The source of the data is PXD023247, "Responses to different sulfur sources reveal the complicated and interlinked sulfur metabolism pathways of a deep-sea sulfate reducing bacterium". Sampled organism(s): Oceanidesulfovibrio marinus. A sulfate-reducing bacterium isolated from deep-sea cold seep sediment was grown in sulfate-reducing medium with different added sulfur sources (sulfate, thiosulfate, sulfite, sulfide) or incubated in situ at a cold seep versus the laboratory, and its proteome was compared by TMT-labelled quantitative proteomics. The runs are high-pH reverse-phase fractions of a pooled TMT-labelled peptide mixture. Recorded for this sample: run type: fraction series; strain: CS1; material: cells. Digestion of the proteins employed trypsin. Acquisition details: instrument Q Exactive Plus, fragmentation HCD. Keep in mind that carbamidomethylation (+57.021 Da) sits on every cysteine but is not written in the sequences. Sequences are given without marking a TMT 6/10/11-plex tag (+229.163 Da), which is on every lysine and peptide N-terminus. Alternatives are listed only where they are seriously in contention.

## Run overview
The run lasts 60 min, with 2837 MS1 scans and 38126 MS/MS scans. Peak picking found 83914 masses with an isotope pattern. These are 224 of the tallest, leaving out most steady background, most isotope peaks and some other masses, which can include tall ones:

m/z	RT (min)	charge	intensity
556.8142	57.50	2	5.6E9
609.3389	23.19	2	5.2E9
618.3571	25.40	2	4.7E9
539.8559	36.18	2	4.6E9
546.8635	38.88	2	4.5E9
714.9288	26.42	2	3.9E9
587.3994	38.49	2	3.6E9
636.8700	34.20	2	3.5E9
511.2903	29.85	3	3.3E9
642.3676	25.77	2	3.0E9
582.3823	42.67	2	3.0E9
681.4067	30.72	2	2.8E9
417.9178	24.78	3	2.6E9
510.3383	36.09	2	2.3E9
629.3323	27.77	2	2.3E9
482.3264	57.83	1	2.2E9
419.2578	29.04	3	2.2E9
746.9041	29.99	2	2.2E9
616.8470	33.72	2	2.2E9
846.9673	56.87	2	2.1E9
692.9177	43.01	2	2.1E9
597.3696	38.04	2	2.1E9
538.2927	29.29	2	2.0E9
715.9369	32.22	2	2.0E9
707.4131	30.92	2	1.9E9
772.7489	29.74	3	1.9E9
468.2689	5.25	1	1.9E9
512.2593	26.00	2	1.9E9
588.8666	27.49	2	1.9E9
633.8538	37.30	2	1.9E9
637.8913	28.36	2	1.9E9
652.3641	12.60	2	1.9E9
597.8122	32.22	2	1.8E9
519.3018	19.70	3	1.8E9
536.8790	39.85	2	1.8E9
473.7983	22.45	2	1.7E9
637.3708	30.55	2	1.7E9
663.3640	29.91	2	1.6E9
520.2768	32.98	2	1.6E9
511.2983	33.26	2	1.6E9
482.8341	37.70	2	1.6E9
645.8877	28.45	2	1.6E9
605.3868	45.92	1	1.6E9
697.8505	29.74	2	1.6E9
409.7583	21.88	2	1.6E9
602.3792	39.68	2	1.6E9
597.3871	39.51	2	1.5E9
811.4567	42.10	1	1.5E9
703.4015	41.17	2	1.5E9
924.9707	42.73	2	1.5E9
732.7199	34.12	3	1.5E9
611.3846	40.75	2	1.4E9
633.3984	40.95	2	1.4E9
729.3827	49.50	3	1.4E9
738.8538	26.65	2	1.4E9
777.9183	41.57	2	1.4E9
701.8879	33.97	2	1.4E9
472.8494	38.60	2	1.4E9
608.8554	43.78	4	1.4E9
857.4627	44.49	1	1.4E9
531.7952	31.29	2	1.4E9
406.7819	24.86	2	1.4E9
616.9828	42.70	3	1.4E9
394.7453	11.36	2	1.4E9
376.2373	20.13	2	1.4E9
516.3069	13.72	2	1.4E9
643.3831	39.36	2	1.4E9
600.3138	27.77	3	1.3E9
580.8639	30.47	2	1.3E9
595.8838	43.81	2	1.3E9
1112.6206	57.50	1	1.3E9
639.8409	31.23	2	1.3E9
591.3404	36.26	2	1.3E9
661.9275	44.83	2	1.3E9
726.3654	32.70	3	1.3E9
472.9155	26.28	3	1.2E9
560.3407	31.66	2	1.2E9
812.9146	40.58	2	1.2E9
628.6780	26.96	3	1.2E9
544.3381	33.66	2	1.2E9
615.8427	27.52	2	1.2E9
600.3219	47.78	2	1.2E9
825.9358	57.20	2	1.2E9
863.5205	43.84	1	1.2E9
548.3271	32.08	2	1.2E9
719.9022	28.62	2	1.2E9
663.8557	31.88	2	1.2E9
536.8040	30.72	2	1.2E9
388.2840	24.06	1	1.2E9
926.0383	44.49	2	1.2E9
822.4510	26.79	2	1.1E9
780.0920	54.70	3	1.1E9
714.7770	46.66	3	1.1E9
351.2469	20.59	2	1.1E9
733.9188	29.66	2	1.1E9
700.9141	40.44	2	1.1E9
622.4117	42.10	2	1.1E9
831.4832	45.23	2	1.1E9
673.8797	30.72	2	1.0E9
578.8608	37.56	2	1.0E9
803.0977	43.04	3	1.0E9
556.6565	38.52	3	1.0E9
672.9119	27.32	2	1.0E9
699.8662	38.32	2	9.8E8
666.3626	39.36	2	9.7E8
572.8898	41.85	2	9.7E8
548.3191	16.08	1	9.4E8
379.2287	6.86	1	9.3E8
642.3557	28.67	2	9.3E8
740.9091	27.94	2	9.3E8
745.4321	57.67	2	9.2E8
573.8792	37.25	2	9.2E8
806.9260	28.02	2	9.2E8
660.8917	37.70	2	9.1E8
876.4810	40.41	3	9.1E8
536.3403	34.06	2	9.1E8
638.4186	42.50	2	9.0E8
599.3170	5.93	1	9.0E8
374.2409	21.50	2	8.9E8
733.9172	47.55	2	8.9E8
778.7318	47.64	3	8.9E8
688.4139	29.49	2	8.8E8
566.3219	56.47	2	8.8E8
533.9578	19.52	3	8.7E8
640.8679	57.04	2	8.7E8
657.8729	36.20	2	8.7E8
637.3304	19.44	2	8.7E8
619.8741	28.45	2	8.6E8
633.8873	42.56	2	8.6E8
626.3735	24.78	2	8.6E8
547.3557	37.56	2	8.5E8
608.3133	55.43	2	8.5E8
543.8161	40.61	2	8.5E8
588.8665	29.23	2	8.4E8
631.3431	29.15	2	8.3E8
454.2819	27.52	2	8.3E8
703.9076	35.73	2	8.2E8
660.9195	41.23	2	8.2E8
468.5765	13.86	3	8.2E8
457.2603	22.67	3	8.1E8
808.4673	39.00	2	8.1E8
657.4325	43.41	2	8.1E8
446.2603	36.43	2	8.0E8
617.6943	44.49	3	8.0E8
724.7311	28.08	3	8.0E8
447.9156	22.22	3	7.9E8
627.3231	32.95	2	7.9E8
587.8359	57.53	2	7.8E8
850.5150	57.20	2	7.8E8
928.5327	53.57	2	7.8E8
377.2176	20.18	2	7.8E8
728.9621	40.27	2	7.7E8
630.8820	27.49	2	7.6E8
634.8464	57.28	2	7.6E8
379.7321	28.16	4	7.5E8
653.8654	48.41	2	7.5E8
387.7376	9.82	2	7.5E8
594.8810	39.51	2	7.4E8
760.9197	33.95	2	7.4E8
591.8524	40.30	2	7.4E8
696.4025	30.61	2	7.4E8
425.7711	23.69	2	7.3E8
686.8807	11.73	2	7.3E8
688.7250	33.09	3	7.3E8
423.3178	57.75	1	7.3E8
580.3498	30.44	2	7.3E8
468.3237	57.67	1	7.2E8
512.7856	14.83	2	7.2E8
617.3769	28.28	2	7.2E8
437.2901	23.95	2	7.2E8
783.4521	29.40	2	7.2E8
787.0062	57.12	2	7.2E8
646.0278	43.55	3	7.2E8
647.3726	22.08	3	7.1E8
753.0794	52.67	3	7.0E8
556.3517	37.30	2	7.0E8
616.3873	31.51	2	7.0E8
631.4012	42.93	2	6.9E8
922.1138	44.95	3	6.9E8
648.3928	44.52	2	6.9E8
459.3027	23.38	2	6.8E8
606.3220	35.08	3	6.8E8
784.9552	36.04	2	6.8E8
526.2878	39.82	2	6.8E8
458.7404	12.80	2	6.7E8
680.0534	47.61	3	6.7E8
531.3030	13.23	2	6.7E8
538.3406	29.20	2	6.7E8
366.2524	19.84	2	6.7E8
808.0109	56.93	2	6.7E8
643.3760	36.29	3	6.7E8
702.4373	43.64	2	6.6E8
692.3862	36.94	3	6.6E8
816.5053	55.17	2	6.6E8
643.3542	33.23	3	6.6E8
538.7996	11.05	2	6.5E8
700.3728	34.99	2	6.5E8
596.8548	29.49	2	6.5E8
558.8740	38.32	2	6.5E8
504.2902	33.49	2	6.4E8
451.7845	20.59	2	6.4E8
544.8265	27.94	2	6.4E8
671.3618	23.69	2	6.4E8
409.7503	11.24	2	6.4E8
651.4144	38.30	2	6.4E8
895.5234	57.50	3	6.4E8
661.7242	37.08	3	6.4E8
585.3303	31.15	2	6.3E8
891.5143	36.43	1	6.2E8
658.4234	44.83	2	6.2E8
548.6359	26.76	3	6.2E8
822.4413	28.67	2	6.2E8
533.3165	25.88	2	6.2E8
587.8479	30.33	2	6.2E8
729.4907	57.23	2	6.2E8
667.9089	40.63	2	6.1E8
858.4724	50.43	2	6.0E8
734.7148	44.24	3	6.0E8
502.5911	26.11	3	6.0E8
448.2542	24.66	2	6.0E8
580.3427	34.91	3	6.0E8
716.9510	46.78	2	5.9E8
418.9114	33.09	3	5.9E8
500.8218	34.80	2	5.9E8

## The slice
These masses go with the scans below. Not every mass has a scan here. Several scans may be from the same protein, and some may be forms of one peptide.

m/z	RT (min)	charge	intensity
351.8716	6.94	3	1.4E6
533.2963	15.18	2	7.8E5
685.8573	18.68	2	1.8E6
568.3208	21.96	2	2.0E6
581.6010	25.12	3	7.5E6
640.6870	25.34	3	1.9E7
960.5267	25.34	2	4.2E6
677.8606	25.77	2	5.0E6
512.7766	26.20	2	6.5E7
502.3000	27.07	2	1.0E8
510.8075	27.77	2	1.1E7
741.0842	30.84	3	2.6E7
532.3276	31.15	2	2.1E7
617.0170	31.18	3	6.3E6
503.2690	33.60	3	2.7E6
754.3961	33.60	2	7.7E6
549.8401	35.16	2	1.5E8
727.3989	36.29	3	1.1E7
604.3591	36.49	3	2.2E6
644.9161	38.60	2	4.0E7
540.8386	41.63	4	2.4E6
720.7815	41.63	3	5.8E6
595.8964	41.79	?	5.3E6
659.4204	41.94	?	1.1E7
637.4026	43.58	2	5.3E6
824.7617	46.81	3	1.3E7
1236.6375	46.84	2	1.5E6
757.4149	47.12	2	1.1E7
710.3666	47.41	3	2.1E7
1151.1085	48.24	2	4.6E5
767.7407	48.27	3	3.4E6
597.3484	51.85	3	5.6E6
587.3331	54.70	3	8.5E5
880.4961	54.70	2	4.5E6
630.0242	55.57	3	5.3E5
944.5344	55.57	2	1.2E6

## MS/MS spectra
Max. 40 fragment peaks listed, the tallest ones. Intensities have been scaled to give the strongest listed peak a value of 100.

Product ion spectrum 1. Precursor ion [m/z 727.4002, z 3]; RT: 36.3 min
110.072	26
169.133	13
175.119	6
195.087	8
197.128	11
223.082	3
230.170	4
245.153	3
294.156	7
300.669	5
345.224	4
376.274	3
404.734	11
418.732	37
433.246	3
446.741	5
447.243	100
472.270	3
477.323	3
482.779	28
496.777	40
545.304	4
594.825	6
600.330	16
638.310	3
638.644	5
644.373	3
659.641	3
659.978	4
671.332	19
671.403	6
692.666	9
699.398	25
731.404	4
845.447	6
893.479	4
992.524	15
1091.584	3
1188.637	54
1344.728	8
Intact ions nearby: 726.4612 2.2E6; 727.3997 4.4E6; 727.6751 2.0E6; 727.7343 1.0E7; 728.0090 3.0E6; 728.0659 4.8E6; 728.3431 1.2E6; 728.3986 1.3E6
Assignments:
175.119	y1
345.224	y3
545.304	y5
644.373	y6
731.404	y7
845.447	y8
992.524	y9
1091.584	y10
1188.637	y11
594.825	y11++
1344.728	y13
472.270	b3
600.330	b4
699.398	b5
418.732	b6++
893.479	b7
447.243	b7++
496.777	b8++
671.403	a5
169.133	int. VP-CO
195.087	int. HG
197.128	int. VP
294.156	int. VHG
110.072	immonium H
230.170	intact tag
Proposed peptide: GGQQVHGVPVFNSVAEAVR
Confidence: very high, 99%
From: Succinate--CoA ligase subunit alpha (sucD, A0ABX6NCH4)

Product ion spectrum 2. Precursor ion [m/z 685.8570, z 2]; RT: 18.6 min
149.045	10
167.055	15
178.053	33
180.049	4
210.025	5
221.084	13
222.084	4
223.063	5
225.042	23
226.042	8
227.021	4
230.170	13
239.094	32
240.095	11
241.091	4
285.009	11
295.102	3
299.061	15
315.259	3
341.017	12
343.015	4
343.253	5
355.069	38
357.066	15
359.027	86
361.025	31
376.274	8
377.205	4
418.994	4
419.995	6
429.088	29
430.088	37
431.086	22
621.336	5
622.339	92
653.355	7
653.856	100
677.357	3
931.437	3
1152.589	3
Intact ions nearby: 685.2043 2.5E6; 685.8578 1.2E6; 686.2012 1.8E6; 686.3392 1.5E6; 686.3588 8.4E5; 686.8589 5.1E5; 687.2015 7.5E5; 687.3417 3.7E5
Assignments:
376.274	y1
343.253	b1
931.437	b6-CH4SO
315.259	a1
653.856	parent-CH4SO++
230.170	intact tag
Proposed peptide: ICETM(+15.99)DK
Confidence: high, 90%
From: diguanylate cyclase (DQK91_06780, A0A6P1ZM19)

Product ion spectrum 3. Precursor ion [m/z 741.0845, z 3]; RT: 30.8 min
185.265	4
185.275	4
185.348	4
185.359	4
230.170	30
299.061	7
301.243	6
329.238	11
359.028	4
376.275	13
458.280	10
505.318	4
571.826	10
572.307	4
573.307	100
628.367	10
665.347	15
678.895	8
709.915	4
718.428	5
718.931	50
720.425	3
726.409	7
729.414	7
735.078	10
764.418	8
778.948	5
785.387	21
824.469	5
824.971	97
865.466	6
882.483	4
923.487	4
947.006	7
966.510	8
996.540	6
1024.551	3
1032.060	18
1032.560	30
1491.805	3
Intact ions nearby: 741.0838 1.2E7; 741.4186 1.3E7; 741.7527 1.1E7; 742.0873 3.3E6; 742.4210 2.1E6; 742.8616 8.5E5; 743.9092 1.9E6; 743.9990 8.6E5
Assignments:
376.275	y1
505.318	y2
665.347	y3
764.418	y4
865.466	y5
966.510	y6
718.931	y8++
824.971	y10++
882.483	y11++
947.006	y12++
329.238	b1
458.280	b2
573.307	b3
785.387	b5
571.826	b6++
628.367	b7++
678.895	b8++
729.414	b9++
778.948	b10++
923.487	b12++
301.243	a1
735.078	parent-H2O+++
230.170	intact tag
Proposed peptide: VEDPDKLTTVCEK
Confidence: very high, 99%
From: Succinate--CoA ligase subunit alpha (sucD, A0ABX6NCH4)

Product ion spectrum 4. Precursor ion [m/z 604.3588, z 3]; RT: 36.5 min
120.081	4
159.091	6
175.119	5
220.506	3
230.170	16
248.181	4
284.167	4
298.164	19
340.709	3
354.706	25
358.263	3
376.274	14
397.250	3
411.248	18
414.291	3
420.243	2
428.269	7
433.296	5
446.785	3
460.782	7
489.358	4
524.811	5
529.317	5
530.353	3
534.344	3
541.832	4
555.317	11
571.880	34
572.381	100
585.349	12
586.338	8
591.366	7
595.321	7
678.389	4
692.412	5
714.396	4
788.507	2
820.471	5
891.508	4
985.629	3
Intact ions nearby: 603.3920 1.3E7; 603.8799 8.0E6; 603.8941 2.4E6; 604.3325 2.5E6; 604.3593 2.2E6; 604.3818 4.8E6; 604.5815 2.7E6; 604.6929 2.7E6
Assignments:
376.274	y1
433.296	y2
534.344	y3
591.366	y4
692.412	y5
820.471	y7
891.508	y8
595.321	b3
298.164	b3++
354.706	b4++
411.248	b5++
460.782	b6++
524.811	b8++
358.263	y1-H2O
230.170	intact tag
Proposed peptide: MPHLLVAGATGTGK
Confidence: very high, 99%
From: DNA translocase FtsK (E8L03_03770, A0ABX6NES4)

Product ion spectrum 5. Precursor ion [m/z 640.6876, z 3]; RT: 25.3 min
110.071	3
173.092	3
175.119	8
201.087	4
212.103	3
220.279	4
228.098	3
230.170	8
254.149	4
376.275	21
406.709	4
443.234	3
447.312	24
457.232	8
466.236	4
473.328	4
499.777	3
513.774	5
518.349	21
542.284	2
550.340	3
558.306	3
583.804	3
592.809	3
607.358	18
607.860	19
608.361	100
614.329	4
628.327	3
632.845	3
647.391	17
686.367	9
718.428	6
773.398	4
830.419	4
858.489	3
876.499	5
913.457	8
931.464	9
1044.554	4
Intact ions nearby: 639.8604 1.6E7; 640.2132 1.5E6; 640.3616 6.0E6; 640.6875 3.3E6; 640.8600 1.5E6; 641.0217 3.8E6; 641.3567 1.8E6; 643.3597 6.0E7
Assignments:
376.275	y1
447.312	y2
518.349	y3
647.391	y4
718.428	y5
876.499	y7
558.306	b3
686.367	b5
773.398	b6
830.419	b7
931.464	b8
1044.554	b9
858.489	y7-H2O
913.457	b8-H2O
230.170	intact tag
Proposed peptide: NVDGASGTLGTAEAAK
Confidence: very high, 99%
From: Tripartite tricarboxylate transporter substrate binding protein (DQK91_02360, A0A6P1ZLY0)

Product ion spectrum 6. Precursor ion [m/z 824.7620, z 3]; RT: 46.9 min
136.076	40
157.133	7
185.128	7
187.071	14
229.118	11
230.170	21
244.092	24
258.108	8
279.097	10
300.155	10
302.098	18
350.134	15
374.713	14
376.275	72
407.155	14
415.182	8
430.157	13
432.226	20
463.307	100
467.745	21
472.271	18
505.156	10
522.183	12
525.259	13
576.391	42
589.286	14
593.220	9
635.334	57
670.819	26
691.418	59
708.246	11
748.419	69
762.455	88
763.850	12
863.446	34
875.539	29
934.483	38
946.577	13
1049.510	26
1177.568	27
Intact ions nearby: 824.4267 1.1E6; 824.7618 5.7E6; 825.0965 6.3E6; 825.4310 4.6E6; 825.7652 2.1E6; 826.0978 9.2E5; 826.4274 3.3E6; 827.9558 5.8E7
Assignments:
376.275	y1
463.307	y2
576.391	y3
691.418	y4
762.455	y5
875.539	y6
946.577	y7
472.271	b3
635.334	b4
748.419	b5
863.446	b6
934.483	b7
1049.510	b8
1177.568	b9
157.133	int. AI-CO
185.128	int. AI
187.071	int. DA
229.118	int. ID
244.092	int. DQ
258.108	int. DAA
279.097	int. YD
300.155	int. IDA
302.098	int. DAD
350.134	int. YDA
407.155	int. DQY
415.182	int. IDAD
430.157	int. DADQ
522.183	int. DQYD
136.076	immonium Y
230.170	intact tag
Proposed peptide: GNAYIDADQYDAAIADLSK
Confidence: very high, 99%
From: Tetratricopeptide repeat protein (DQK91_09365, A0A6P1ZHP8)

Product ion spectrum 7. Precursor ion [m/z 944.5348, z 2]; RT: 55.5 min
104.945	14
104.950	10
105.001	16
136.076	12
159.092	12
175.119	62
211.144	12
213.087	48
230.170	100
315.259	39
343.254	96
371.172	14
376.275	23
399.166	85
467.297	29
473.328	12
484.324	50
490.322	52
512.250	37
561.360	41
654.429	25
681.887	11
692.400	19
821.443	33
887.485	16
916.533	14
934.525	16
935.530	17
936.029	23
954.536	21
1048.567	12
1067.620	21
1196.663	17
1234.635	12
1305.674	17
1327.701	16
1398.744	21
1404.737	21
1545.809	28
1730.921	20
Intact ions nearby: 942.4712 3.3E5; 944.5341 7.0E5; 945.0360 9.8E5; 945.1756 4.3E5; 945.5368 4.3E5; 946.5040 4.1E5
Assignments:
175.119	y1
484.324	y4
654.429	y6
954.536	y9
1067.620	y10
1196.663	y11
1327.701	y12
1398.744	y13
1545.809	y14
343.254	b1
490.322	b2
561.360	b3
692.400	b4
821.443	b5
934.525	b6
1048.567	b7
1234.635	b9
1305.674	b10
1404.737	b11
467.297	y4-NH3
315.259	a1
935.530	parent-H2O++
211.144	int. PL
230.170	intact tag
936.029	parent-H2O++ isotope
Proposed peptide: LFAMEINGEAVPLVR
Confidence: very high, 99%
From: Succinate--CoA ligase subunit alpha (sucD, A0ABX6NCH4)

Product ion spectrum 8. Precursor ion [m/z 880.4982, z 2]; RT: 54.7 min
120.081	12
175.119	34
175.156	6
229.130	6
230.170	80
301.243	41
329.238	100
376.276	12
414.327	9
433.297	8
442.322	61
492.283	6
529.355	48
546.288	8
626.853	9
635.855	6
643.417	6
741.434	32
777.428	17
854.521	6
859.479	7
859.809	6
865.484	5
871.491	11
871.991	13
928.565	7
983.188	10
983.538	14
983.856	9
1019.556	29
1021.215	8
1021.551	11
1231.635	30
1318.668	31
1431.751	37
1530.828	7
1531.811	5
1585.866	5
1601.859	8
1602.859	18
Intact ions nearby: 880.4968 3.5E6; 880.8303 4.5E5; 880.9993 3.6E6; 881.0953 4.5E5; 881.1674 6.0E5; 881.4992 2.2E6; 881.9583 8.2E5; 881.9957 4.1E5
Assignments:
175.119	y1
777.428	y7
1019.556	y9
1231.635	y11
1318.668	y12
1431.751	y13
329.238	b1
442.322	b2
529.355	b3
741.434	b5
854.521	b6
1585.866	b13
229.130	y2-NH3
301.243	a1
414.327	a2
871.491	parent-H2O++
230.170	intact tag
871.991	parent-H2O++ isotope
Proposed peptide: VISPDLESLSMLAR
Confidence: very high, 99%
From: Succinate--CoA ligase subunit alpha (sucD, A0ABX6NCH4)

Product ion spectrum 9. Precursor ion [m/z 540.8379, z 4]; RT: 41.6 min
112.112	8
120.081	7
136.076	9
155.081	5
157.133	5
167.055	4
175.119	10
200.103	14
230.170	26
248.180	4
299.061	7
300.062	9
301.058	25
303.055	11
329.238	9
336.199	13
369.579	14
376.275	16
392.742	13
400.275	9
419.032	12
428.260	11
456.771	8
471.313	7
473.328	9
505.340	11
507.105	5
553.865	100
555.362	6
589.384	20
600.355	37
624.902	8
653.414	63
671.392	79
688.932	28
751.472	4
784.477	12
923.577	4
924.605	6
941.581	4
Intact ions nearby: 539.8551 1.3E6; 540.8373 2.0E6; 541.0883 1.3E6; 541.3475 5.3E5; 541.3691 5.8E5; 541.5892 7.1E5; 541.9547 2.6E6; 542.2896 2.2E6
Assignments:
175.119	y1
555.362	y5
505.340	y7++
553.865	y8++
369.579	y8+++
589.384	y9++
624.902	y10++
653.414	y11++
688.932	y12++
400.275	b2
471.313	b3
600.355	b4
671.392	b5
784.477	b6
200.103	int. AGA
230.170	intact tag
Proposed peptide: AVAEALAGAAPPKPLVAR
Confidence: very high, 99%
From: Succinate--CoA ligase subunit alpha (sucD, A0ABX6NCH4)

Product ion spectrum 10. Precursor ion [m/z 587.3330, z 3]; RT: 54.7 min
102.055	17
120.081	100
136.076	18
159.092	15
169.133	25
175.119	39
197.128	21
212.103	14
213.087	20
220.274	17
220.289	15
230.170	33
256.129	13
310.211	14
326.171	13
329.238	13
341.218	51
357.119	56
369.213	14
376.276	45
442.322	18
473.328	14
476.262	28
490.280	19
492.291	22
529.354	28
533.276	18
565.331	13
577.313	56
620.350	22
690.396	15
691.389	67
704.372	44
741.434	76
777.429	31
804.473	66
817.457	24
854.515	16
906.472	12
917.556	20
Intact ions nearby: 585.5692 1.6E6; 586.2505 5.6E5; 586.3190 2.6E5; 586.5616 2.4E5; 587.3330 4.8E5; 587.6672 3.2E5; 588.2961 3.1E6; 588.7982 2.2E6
Same neutral mass as scan 8, in a different charge state and at about the same time. Shared peaks include scan 8's b1, b2, b3, b5, b6, y1 and y7.
Assignments:
175.119	y1
490.280	y4
577.313	y5
690.396	y6
777.429	y7
906.472	y8
329.238	b1
442.322	b2
529.354	b3
741.434	b5
854.515	b6
326.171	int. PDL
102.055	immonium E
230.170	intact tag
Proposed peptide: VISPDLESLSMLAR
Confidence: very high, 99%
From: Succinate--CoA ligase subunit alpha (sucD, A0ABX6NCH4)

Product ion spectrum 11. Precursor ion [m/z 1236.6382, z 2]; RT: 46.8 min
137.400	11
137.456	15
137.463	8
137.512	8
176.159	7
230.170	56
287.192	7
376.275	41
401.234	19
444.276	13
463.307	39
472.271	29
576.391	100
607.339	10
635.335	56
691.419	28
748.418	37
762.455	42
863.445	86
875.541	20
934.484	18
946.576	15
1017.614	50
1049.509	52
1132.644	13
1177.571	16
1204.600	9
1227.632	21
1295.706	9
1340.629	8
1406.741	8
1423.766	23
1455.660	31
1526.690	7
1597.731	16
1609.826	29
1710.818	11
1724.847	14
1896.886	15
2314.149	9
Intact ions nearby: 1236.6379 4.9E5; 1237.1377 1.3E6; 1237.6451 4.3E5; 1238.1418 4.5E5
Same neutral mass as scan 6, in a different charge state and at about the same time. Recurring here: that scan's b9, y1, y2, y3, y4, y5, y6 and y7.
Assignments:
376.275	y1
463.307	y2
576.391	y3
691.419	y4
762.455	y5
875.541	y6
946.576	y7
1017.614	y8
1132.644	y9
1295.706	y10
1423.766	y11
1609.826	y13
1724.847	y14
287.192	b1
401.234	b2
472.271	b3
635.335	b4
748.418	b5
863.445	b6
934.484	b7
1049.509	b8
1177.571	b9
1340.629	b10
1455.660	b11
1526.690	b12
1597.731	b13
1710.818	b14
1896.886	b16
1406.741	y11-NH3
444.276	a3
607.339	a4
1227.632	parent-H2O++
230.170	intact tag
Proposed peptide: GNAYIDADQYDAAIADLSK
Confidence: very high, 99%
From: Tetratricopeptide repeat protein (DQK91_09365, A0A6P1ZHP8)

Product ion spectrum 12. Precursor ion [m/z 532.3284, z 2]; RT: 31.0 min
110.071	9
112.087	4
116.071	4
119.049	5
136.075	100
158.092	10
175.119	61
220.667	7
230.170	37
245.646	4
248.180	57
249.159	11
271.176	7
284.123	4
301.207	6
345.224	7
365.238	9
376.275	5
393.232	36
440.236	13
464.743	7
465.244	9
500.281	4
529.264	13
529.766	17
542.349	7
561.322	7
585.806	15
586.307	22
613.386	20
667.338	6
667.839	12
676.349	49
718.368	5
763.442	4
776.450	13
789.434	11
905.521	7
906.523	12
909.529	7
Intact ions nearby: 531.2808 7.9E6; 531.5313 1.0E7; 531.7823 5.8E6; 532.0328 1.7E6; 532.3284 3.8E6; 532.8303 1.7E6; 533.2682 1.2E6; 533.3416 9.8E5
Assignments:
175.119	y1
763.442	y7
301.207	b1
542.349	b4
613.386	b5
776.450	b6
158.092	y1-NH3
271.176	y2-NH3
112.087	immonium R-NH3
136.075	immonium Y
230.170	intact tag
Proposed peptide: AAGLAYLR
Confidence: very high, 99%
From: Succinate--CoA ligase subunit alpha (sucD, A0ABX6NCH4)

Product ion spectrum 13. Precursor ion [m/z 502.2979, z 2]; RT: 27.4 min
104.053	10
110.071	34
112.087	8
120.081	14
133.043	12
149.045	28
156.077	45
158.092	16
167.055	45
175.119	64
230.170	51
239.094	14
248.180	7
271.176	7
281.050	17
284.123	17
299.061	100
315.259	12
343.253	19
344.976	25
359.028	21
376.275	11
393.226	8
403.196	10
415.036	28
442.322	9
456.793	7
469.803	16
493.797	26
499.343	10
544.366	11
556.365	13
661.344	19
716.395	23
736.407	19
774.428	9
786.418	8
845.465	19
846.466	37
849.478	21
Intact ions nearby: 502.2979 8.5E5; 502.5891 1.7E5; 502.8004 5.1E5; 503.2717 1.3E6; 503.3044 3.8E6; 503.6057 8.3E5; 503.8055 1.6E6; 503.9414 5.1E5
Assignments:
175.119	y1
661.344	y6
343.253	b1
499.343	b3
556.365	b4
716.395	b5
158.092	y1-NH3
271.176	y2-NH3
315.259	a1
112.087	immonium R-NH3
133.043	immonium C(cam)
230.170	intact tag
Proposed peptide: LGVGCIR
Confidence: high, 85%
From: HesA/MoeB/ThiF family protein (E8L03_06805, A0ABX6NEK3)

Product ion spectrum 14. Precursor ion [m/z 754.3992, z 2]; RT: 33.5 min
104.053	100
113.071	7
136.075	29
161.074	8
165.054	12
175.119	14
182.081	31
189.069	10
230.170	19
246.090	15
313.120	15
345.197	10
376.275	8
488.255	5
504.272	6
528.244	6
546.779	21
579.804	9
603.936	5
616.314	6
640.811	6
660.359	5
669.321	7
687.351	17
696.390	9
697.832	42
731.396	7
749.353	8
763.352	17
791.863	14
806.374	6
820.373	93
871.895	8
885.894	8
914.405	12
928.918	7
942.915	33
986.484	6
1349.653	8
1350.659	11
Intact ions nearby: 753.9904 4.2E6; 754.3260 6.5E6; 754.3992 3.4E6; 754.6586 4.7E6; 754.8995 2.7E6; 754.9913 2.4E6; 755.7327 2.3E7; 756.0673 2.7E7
Assignments:
175.119	y1
345.197	b1
660.359	b4
731.396	b5
104.053	immonium M
230.170	intact tag
Proposed peptide: DMALAAQGFAQR
Confidence: high, 90%
From: Tetratricopeptide repeat protein (DQK91_09365, A0A6P1ZHP8)

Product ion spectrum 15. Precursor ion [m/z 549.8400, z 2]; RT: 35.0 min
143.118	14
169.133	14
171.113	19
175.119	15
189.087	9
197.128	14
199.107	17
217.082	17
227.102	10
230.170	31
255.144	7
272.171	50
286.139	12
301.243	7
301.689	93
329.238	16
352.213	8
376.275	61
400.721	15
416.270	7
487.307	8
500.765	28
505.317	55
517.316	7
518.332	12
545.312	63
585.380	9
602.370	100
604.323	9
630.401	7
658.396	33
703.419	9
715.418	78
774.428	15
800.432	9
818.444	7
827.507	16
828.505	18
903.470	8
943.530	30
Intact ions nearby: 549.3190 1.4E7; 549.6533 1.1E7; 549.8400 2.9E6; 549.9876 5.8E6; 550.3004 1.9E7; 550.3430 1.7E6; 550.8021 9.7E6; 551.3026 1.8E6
Assignments:
175.119	y1
272.171	y2
585.380	b3
827.507	b5
255.144	y2-NH3
230.170	intact tag
Proposed peptide: ELLLEPR
Confidence: high, 90%
From: Amphi-Trp domain-containing protein (DQK91_12525, A0A6P1ZEZ3)

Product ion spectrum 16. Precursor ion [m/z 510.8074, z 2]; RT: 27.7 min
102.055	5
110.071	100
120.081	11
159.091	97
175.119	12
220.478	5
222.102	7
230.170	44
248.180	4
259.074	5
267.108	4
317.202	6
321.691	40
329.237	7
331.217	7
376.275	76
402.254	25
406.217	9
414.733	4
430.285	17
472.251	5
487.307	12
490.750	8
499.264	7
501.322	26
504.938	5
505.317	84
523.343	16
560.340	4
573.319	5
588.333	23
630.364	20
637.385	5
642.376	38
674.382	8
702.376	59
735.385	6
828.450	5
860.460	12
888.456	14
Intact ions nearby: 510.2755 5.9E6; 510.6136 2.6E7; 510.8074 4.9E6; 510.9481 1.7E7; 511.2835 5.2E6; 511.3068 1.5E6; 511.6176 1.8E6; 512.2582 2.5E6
Assignments:
175.119	y1
230.170	intact tag
Proposed peptide: MTVTLAR
Confidence: very low, 25%
Other contenders: SLIM(+15.99)GVR - very low, 5%
Another sequence also explains some of the peaks.
From: histidine kinase (E8L03_20150, A0ABX6NLI4), if the peptide is right
Likely interfering peptide: TAWNWHEK [z=3] - y1 376.275, b2 402.254, y2 505.317, b3 588.333, y3 642.376, b4 702.376, b5 888.456

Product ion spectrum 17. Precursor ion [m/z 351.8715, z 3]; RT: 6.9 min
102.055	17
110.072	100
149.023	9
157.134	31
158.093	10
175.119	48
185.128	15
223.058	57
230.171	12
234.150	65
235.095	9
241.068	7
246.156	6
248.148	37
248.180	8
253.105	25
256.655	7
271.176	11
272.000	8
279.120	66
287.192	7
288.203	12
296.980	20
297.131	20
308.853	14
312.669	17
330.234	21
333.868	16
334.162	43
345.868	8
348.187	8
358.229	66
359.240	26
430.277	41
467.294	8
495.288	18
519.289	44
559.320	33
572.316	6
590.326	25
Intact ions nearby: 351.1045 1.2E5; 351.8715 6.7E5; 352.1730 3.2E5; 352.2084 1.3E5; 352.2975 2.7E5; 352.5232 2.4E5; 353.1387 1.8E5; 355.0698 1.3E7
Assignments:
175.119	y1
288.203	y2
359.240	y3
430.277	y4
559.320	y5
287.192	b1
358.229	b2
495.288	b3
248.148	b3++
312.669	b4++
348.187	b5++
158.093	y1-NH3
271.176	y2-NH3
330.234	a2
467.294	a3
345.868	parent-H2O+++
157.134	int. AI-CO
185.128	int. AI
102.055	immonium E
110.072	immonium H
230.171	intact tag
Proposed peptide: GAHEAAIR
Confidence: very high, 99%
From: Tetratricopeptide repeat protein (DQK91_09365, A0A6P1ZHP8)

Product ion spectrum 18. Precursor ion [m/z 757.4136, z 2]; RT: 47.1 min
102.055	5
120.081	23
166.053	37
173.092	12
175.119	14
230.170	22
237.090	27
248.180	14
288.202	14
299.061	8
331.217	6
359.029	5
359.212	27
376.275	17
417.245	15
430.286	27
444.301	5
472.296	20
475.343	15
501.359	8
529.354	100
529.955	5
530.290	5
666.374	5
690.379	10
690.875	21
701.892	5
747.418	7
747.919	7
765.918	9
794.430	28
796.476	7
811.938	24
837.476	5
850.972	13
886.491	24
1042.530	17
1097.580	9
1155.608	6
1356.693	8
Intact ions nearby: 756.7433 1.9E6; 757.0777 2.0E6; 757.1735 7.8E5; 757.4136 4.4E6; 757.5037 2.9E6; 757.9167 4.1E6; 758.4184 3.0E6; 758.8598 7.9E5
Assignments:
175.119	y1
288.202	y2
417.245	y3
1042.530	y8
1155.608	y9
359.212	b1
472.296	b2
796.476	b5
1097.580	b7
331.217	a1
444.301	a2
102.055	immonium E
230.170	intact tag
Proposed peptide: ELPQVWDELR
Confidence: very high, 99%
From: Efflux RND transporter permease subunit (E8L03_19610, A0ABX6NJX9)

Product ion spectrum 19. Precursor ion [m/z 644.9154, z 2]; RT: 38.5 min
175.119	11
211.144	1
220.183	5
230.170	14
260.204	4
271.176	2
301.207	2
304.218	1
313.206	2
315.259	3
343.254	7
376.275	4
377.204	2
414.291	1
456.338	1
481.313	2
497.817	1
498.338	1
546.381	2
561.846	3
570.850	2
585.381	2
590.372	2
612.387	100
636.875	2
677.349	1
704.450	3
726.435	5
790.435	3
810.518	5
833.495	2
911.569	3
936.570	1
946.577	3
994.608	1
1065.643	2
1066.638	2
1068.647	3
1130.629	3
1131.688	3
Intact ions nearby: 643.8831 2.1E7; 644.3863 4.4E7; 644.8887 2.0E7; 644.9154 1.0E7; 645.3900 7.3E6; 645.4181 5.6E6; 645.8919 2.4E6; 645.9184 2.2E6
Assignments:
376.275	y1
546.381	y3
704.450	y5
833.495	y6
946.577	y7
343.254	b1
456.338	b2
585.381	b3
315.259	a1
230.170	intact tag
Proposed peptide: ILESAGLK
Confidence: high, 90%
From: Tripartite tricarboxylate transporter substrate binding protein (DQK91_02360, A0A6P1ZLY0)

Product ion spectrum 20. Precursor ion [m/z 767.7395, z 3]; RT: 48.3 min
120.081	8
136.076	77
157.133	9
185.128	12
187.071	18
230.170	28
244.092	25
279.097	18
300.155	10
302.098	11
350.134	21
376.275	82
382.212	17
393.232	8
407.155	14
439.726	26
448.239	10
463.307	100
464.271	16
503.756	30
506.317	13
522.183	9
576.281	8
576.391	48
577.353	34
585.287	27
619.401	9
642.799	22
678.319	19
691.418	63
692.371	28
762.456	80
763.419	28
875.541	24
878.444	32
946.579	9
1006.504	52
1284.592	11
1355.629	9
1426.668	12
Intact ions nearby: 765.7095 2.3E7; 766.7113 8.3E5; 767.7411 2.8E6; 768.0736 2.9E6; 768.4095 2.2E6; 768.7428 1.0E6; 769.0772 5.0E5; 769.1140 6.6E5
Relative to scan 11, this peptide measures about 171.07 Da lighter. The peaks in common include scan 11's y1, y2, y3, y4, y5, y6 and y7. Moved by the same mass: that scan's b4 to 464.271 (b2 here), b5 to 577.353 (b3 here), b7 to 763.419 (b5 here), b8 to 878.444 (b6 here), b9 to 1006.504 (b7 here).
Assignments:
376.275	y1
463.307	y2
576.391	y3
691.418	y4
762.456	y5
875.541	y6
946.579	y7
464.271	b2
577.353	b3
763.419	b5
878.444	b6
1006.504	b7
1284.592	b9
1355.629	b10
1426.668	b11
157.133	int. AI-CO
185.128	int. AI
187.071	int. DA
244.092	int. DQ
279.097	int. YD
300.155	int. IDA
302.098	int. DAD
350.134	int. YDA
407.155	int. DQY
522.183	int. DQYD
136.076	immonium Y
230.170	intact tag
Proposed peptide: AYIDADQYDAAIADLSK
Confidence: very high, 99%
From: Tetratricopeptide repeat protein (DQK91_09365, A0A6P1ZHP8)

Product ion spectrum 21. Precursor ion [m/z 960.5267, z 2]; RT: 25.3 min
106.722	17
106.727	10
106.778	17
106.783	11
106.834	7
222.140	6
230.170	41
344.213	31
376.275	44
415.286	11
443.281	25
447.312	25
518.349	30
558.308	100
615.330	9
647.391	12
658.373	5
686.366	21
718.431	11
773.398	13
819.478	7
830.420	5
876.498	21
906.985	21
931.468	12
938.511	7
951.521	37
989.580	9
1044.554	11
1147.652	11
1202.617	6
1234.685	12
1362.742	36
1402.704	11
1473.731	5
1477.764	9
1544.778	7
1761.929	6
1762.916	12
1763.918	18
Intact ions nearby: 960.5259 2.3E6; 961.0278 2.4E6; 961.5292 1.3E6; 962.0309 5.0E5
The same neutral mass as scan 5, in a different charge state and at about the same time. The peaks in common include that scan's b8, b9, y1, y2, y3, y4, y5 and y7.
Assignments:
376.275	y1
447.312	y2
518.349	y3
647.391	y4
718.431	y5
819.478	y6
876.498	y7
989.580	y8
1147.652	y10
1234.685	y11
1362.742	y13
1477.764	y14
344.213	b1
443.281	b2
558.308	b3
615.330	b4
686.366	b5
773.398	b6
830.420	b7
931.468	b8
1044.554	b9
1202.617	b11
1402.704	b13
1473.731	b14
1544.778	b15
415.286	a2
658.373	a5
951.521	parent-H2O++
230.170	intact tag
Proposed peptide: NVDGASGTLGTAEAAK
Confidence: very high, 99%
From: Tripartite tricarboxylate transporter substrate binding protein (DQK91_02360, A0A6P1ZLY0)

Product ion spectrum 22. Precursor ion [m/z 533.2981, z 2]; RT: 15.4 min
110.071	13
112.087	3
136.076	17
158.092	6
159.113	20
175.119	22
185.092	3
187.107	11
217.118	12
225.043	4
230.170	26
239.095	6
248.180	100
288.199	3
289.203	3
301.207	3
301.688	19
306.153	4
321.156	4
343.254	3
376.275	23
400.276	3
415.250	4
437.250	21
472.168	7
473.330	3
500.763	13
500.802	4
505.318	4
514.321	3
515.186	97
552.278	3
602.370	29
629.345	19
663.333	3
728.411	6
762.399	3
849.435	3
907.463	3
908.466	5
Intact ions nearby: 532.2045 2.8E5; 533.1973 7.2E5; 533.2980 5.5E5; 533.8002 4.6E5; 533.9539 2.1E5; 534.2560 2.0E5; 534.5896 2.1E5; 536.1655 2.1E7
Assignments:
175.119	y1
437.250	y3
552.278	y4
343.254	b1
400.276	b2
514.321	b3
629.345	b4
728.411	b5
158.092	y1-NH3
321.156	y2-NH3
112.087	immonium R-NH3
136.076	immonium Y
230.170	intact tag
Proposed peptide: LGNDVYR
Confidence: low, 45%
Other contenders: LGNVDYR - very low, 30%
Two adjacent residues could be the other way round.

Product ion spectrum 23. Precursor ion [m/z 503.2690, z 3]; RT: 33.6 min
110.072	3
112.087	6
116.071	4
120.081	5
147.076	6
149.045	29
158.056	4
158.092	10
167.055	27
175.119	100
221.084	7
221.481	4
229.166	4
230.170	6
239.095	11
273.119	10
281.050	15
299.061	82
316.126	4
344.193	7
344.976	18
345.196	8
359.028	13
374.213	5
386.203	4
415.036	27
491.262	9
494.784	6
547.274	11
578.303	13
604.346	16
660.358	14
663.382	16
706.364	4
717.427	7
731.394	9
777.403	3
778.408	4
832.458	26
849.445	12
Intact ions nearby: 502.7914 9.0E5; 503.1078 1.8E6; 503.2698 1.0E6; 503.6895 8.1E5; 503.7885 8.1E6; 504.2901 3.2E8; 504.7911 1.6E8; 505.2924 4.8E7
The same neutral mass as scan 14, in a different charge state and at about the same time. Shared peaks include that scan's b1, b4, b5 and y1.
Assignments:
175.119	y1
374.213	y3
578.303	y5
706.364	y6
777.403	y7
345.196	b1
547.274	b3
660.358	b4
731.394	b5
158.092	y1-NH3
112.087	immonium R-NH3
120.081	immonium F
230.170	intact tag
Proposed peptide: DMALAAQGFAQR
Confidence: very high, 99%
From: Tetratricopeptide repeat protein (DQK91_09365, A0A6P1ZHP8)

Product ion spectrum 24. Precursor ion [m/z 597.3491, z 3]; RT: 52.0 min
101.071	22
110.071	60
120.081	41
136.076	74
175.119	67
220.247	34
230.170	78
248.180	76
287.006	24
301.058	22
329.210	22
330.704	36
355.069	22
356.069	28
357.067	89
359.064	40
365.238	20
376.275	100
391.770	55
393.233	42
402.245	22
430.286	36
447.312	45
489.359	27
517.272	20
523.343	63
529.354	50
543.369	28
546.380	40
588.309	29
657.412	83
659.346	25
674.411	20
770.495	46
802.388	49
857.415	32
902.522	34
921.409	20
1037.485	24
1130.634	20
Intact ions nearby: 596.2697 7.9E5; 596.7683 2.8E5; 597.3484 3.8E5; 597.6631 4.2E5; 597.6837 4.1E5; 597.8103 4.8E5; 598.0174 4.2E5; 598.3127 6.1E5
Assignments:
376.275	y1
523.343	y2
330.704	y3++
430.286	b2
543.369	b3
674.411	b4
902.522	b6
1130.634	b8
110.071	immonium H
120.081	immonium F
230.170	intact tag
Proposed peptide: SLIMLDIDHFK
Confidence: very high, 99%
From: diguanylate cyclase (DQK91_06780, A0A6P1ZM19)

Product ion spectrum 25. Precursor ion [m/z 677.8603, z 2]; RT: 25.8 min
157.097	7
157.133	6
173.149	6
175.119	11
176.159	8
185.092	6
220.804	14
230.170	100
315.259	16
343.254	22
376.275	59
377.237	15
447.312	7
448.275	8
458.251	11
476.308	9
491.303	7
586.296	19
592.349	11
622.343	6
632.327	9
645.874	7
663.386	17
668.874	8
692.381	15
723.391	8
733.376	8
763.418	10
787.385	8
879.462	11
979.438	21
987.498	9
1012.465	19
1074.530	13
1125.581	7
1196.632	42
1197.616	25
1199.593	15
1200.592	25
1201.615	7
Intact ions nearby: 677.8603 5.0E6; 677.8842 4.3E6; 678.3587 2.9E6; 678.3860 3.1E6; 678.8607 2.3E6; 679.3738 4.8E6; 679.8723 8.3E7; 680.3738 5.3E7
Assignments:
376.275	y1
491.303	y2
622.343	y3
723.391	y4
1012.465	y6
343.254	b1
632.327	b3
733.376	b4
979.438	b6
315.259	a1
230.170	intact tag
Proposed peptide: ICETMDK
Confidence: very high, 99%
From: diguanylate cyclase (DQK91_06780, A0A6P1ZM19)

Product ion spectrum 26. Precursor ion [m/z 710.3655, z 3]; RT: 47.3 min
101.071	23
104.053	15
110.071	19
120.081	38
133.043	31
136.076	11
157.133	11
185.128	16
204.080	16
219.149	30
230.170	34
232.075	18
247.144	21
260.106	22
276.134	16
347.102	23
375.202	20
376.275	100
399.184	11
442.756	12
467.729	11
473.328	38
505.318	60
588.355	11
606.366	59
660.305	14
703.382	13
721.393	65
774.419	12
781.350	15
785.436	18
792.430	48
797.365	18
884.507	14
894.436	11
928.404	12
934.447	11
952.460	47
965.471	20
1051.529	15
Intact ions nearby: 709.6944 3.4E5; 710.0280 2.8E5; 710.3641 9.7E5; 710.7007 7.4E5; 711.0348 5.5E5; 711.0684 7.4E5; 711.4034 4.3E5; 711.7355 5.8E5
Assignments:
660.305	y6
797.365	y7
399.184	y7++
928.404	y8
785.436	b5
884.507	b6
101.071	immonium Q
104.053	immonium M
110.071	immonium H
230.170	intact tag
Proposed peptide: QLADQVMAIMHANDNAR as its M+2 isotope
Confidence: moderate, 70%
From: Efflux RND transporter permease subunit (E8L03_19610, A0ABX6NJX9), if the peptide is right

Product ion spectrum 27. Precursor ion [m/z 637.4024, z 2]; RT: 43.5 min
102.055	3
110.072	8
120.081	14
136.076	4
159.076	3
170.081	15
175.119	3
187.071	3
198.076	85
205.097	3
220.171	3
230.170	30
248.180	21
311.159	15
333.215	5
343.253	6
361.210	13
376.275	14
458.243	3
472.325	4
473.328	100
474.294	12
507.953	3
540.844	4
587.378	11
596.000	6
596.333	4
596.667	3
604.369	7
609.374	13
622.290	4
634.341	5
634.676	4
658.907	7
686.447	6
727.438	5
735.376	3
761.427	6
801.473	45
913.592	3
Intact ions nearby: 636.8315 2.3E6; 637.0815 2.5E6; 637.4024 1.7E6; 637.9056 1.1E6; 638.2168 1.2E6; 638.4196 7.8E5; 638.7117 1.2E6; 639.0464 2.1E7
Assignments:
376.275	y1
473.328	y2
913.592	y6
361.210	b1
474.294	b2
587.378	b3
686.447	b4
801.473	b5
333.215	a1
230.170	intact tag
Proposed peptide: MLLVDPK
Confidence: very high, 99%
From: DNA translocase FtsK (E8L03_03770, A0ABX6NES4)

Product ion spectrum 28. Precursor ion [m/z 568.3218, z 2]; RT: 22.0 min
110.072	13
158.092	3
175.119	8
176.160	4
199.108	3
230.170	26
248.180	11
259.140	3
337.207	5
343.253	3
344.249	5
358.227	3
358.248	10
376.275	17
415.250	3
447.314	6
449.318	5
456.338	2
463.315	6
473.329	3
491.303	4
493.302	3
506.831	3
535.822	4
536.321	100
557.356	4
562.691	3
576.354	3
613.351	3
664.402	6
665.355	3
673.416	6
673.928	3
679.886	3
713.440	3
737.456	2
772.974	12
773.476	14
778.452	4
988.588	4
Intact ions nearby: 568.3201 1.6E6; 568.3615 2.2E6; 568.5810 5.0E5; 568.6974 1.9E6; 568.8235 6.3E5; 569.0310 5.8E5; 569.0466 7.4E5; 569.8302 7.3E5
Assignments:
175.119	y1
343.253	b1
456.338	b2
713.440	b4
158.092	y1-NH3
259.140	y2-NH3
536.321	parent-CH4SO++
230.170	intact tag
Proposed peptide: LLQEM(+15.99)TR
Confidence: high, 90%
From: diguanylate cyclase (DQK91_06780, A0A6P1ZM19)

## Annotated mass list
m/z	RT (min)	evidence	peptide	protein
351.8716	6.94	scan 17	GAHEAAIR	Tetratricopeptide repeat protein (A0A6P1ZHP8)
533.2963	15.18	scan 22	LGNDVYR (only a guess)	-
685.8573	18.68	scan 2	ICETM(+15.99)DK	diguanylate cyclase (A0A6P1ZM19)
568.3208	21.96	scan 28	LLQEM(+15.99)TR	diguanylate cyclase (A0A6P1ZM19)
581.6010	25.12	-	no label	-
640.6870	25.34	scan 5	NVDGASGTLGTAEAAK	Tripartite tricarboxylate transporter substrate binding protein (A0A6P1ZLY0)
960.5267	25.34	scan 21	NVDGASGTLGTAEAAK	Tripartite tricarboxylate transporter substrate binding protein (A0A6P1ZLY0)
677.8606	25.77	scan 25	ICETMDK	diguanylate cyclase (A0A6P1ZM19)
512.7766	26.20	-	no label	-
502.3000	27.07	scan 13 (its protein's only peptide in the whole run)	LGVGCIR	HesA/MoeB/ThiF family protein (A0ABX6NEK3) (rests on one peptide)
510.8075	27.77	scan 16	MTVTLAR (only a guess)	histidine kinase (A0ABX6NLI4), if the peptide is right
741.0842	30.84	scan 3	VEDPDKLTTVCEK	sucD
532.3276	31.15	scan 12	AAGLAYLR	sucD
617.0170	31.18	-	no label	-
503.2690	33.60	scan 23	DMALAAQGFAQR	Tetratricopeptide repeat protein (A0A6P1ZHP8)
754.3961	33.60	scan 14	DMALAAQGFAQR	Tetratricopeptide repeat protein (A0A6P1ZHP8)
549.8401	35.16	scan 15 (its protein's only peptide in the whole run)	ELLLEPR	Amphi-Trp domain-containing protein (A0A6P1ZEZ3) (rests on one peptide)
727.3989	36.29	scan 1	GGQQVHGVPVFNSVAEAVR	sucD
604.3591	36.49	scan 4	MPHLLVAGATGTGK	DNA translocase FtsK (A0ABX6NES4)
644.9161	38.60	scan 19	ILESAGLK	Tripartite tricarboxylate transporter substrate binding protein (A0A6P1ZLY0)
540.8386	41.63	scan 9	AVAEALAGAAPPKPLVAR	sucD
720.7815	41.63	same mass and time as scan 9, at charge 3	AVAEALAGAAPPKPLVAR	sucD
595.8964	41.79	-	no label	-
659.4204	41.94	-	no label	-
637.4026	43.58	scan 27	MLLVDPK	DNA translocase FtsK (A0ABX6NES4)
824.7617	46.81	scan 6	GNAYIDADQYDAAIADLSK	Tetratricopeptide repeat protein (A0A6P1ZHP8)
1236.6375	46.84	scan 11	GNAYIDADQYDAAIADLSK	Tetratricopeptide repeat protein (A0A6P1ZHP8)
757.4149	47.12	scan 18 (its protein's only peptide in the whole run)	ELPQVWDELR	Efflux RND transporter permease subunit (A0ABX6NJX9) (rests on one peptide)
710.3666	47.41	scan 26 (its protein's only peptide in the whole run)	QLADQVMAIMHANDNAR as its M+2 isotope (uncertain)	Efflux RND transporter permease subunit (A0ABX6NJX9), if the peptide is right (rests on one peptide)
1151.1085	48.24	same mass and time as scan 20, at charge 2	AYIDADQYDAAIADLSK	Tetratricopeptide repeat protein (A0A6P1ZHP8)
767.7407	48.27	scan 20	AYIDADQYDAAIADLSK	Tetratricopeptide repeat protein (A0A6P1ZHP8)
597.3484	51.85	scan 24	SLIMLDIDHFK	diguanylate cyclase (A0A6P1ZM19)
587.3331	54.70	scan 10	VISPDLESLSMLAR	sucD
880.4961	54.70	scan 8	VISPDLESLSMLAR	sucD
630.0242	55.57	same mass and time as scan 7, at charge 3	LFAMEINGEAVPLVR	sucD
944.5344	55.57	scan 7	LFAMEINGEAVPLVR	sucD

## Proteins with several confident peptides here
- Scans 1, 3, 7, 8, 9, 10 and 12: 6 peptides of Succinate--CoA ligase subunit alpha (sucD, A0ABX6NCH4). These scans cover residues 61-88, 252-259, 336-353, 473-491 and 703-716 of its 720 residues.
- Scans 2, 24, 25 and 28: 3 peptides of diguanylate cyclase (DQK91_06780, A0A6P1ZM19). These scans cover residues 21-27, 164-170 and 202-212 of its 351 residues.
- Scans 4 and 27: 2 peptides of DNA translocase FtsK (E8L03_03770, A0ABX6NES4). These scans cover residues 553-566 and 588-594 of its 885 residues.
- Scans 5, 19 and 21: 2 peptides of Tripartite tricarboxylate transporter substrate binding protein (DQK91_02360, A0A6P1ZLY0). These scans cover residues 65-80 and 306-313 of its 314 residues.
- Scans 6, 11, 14, 17, 20 and 23: 4 peptides of Tetratricopeptide repeat protein (DQK91_09365, A0A6P1ZHP8). These scans cover residues 84-91 and 164-194 of its 342 residues.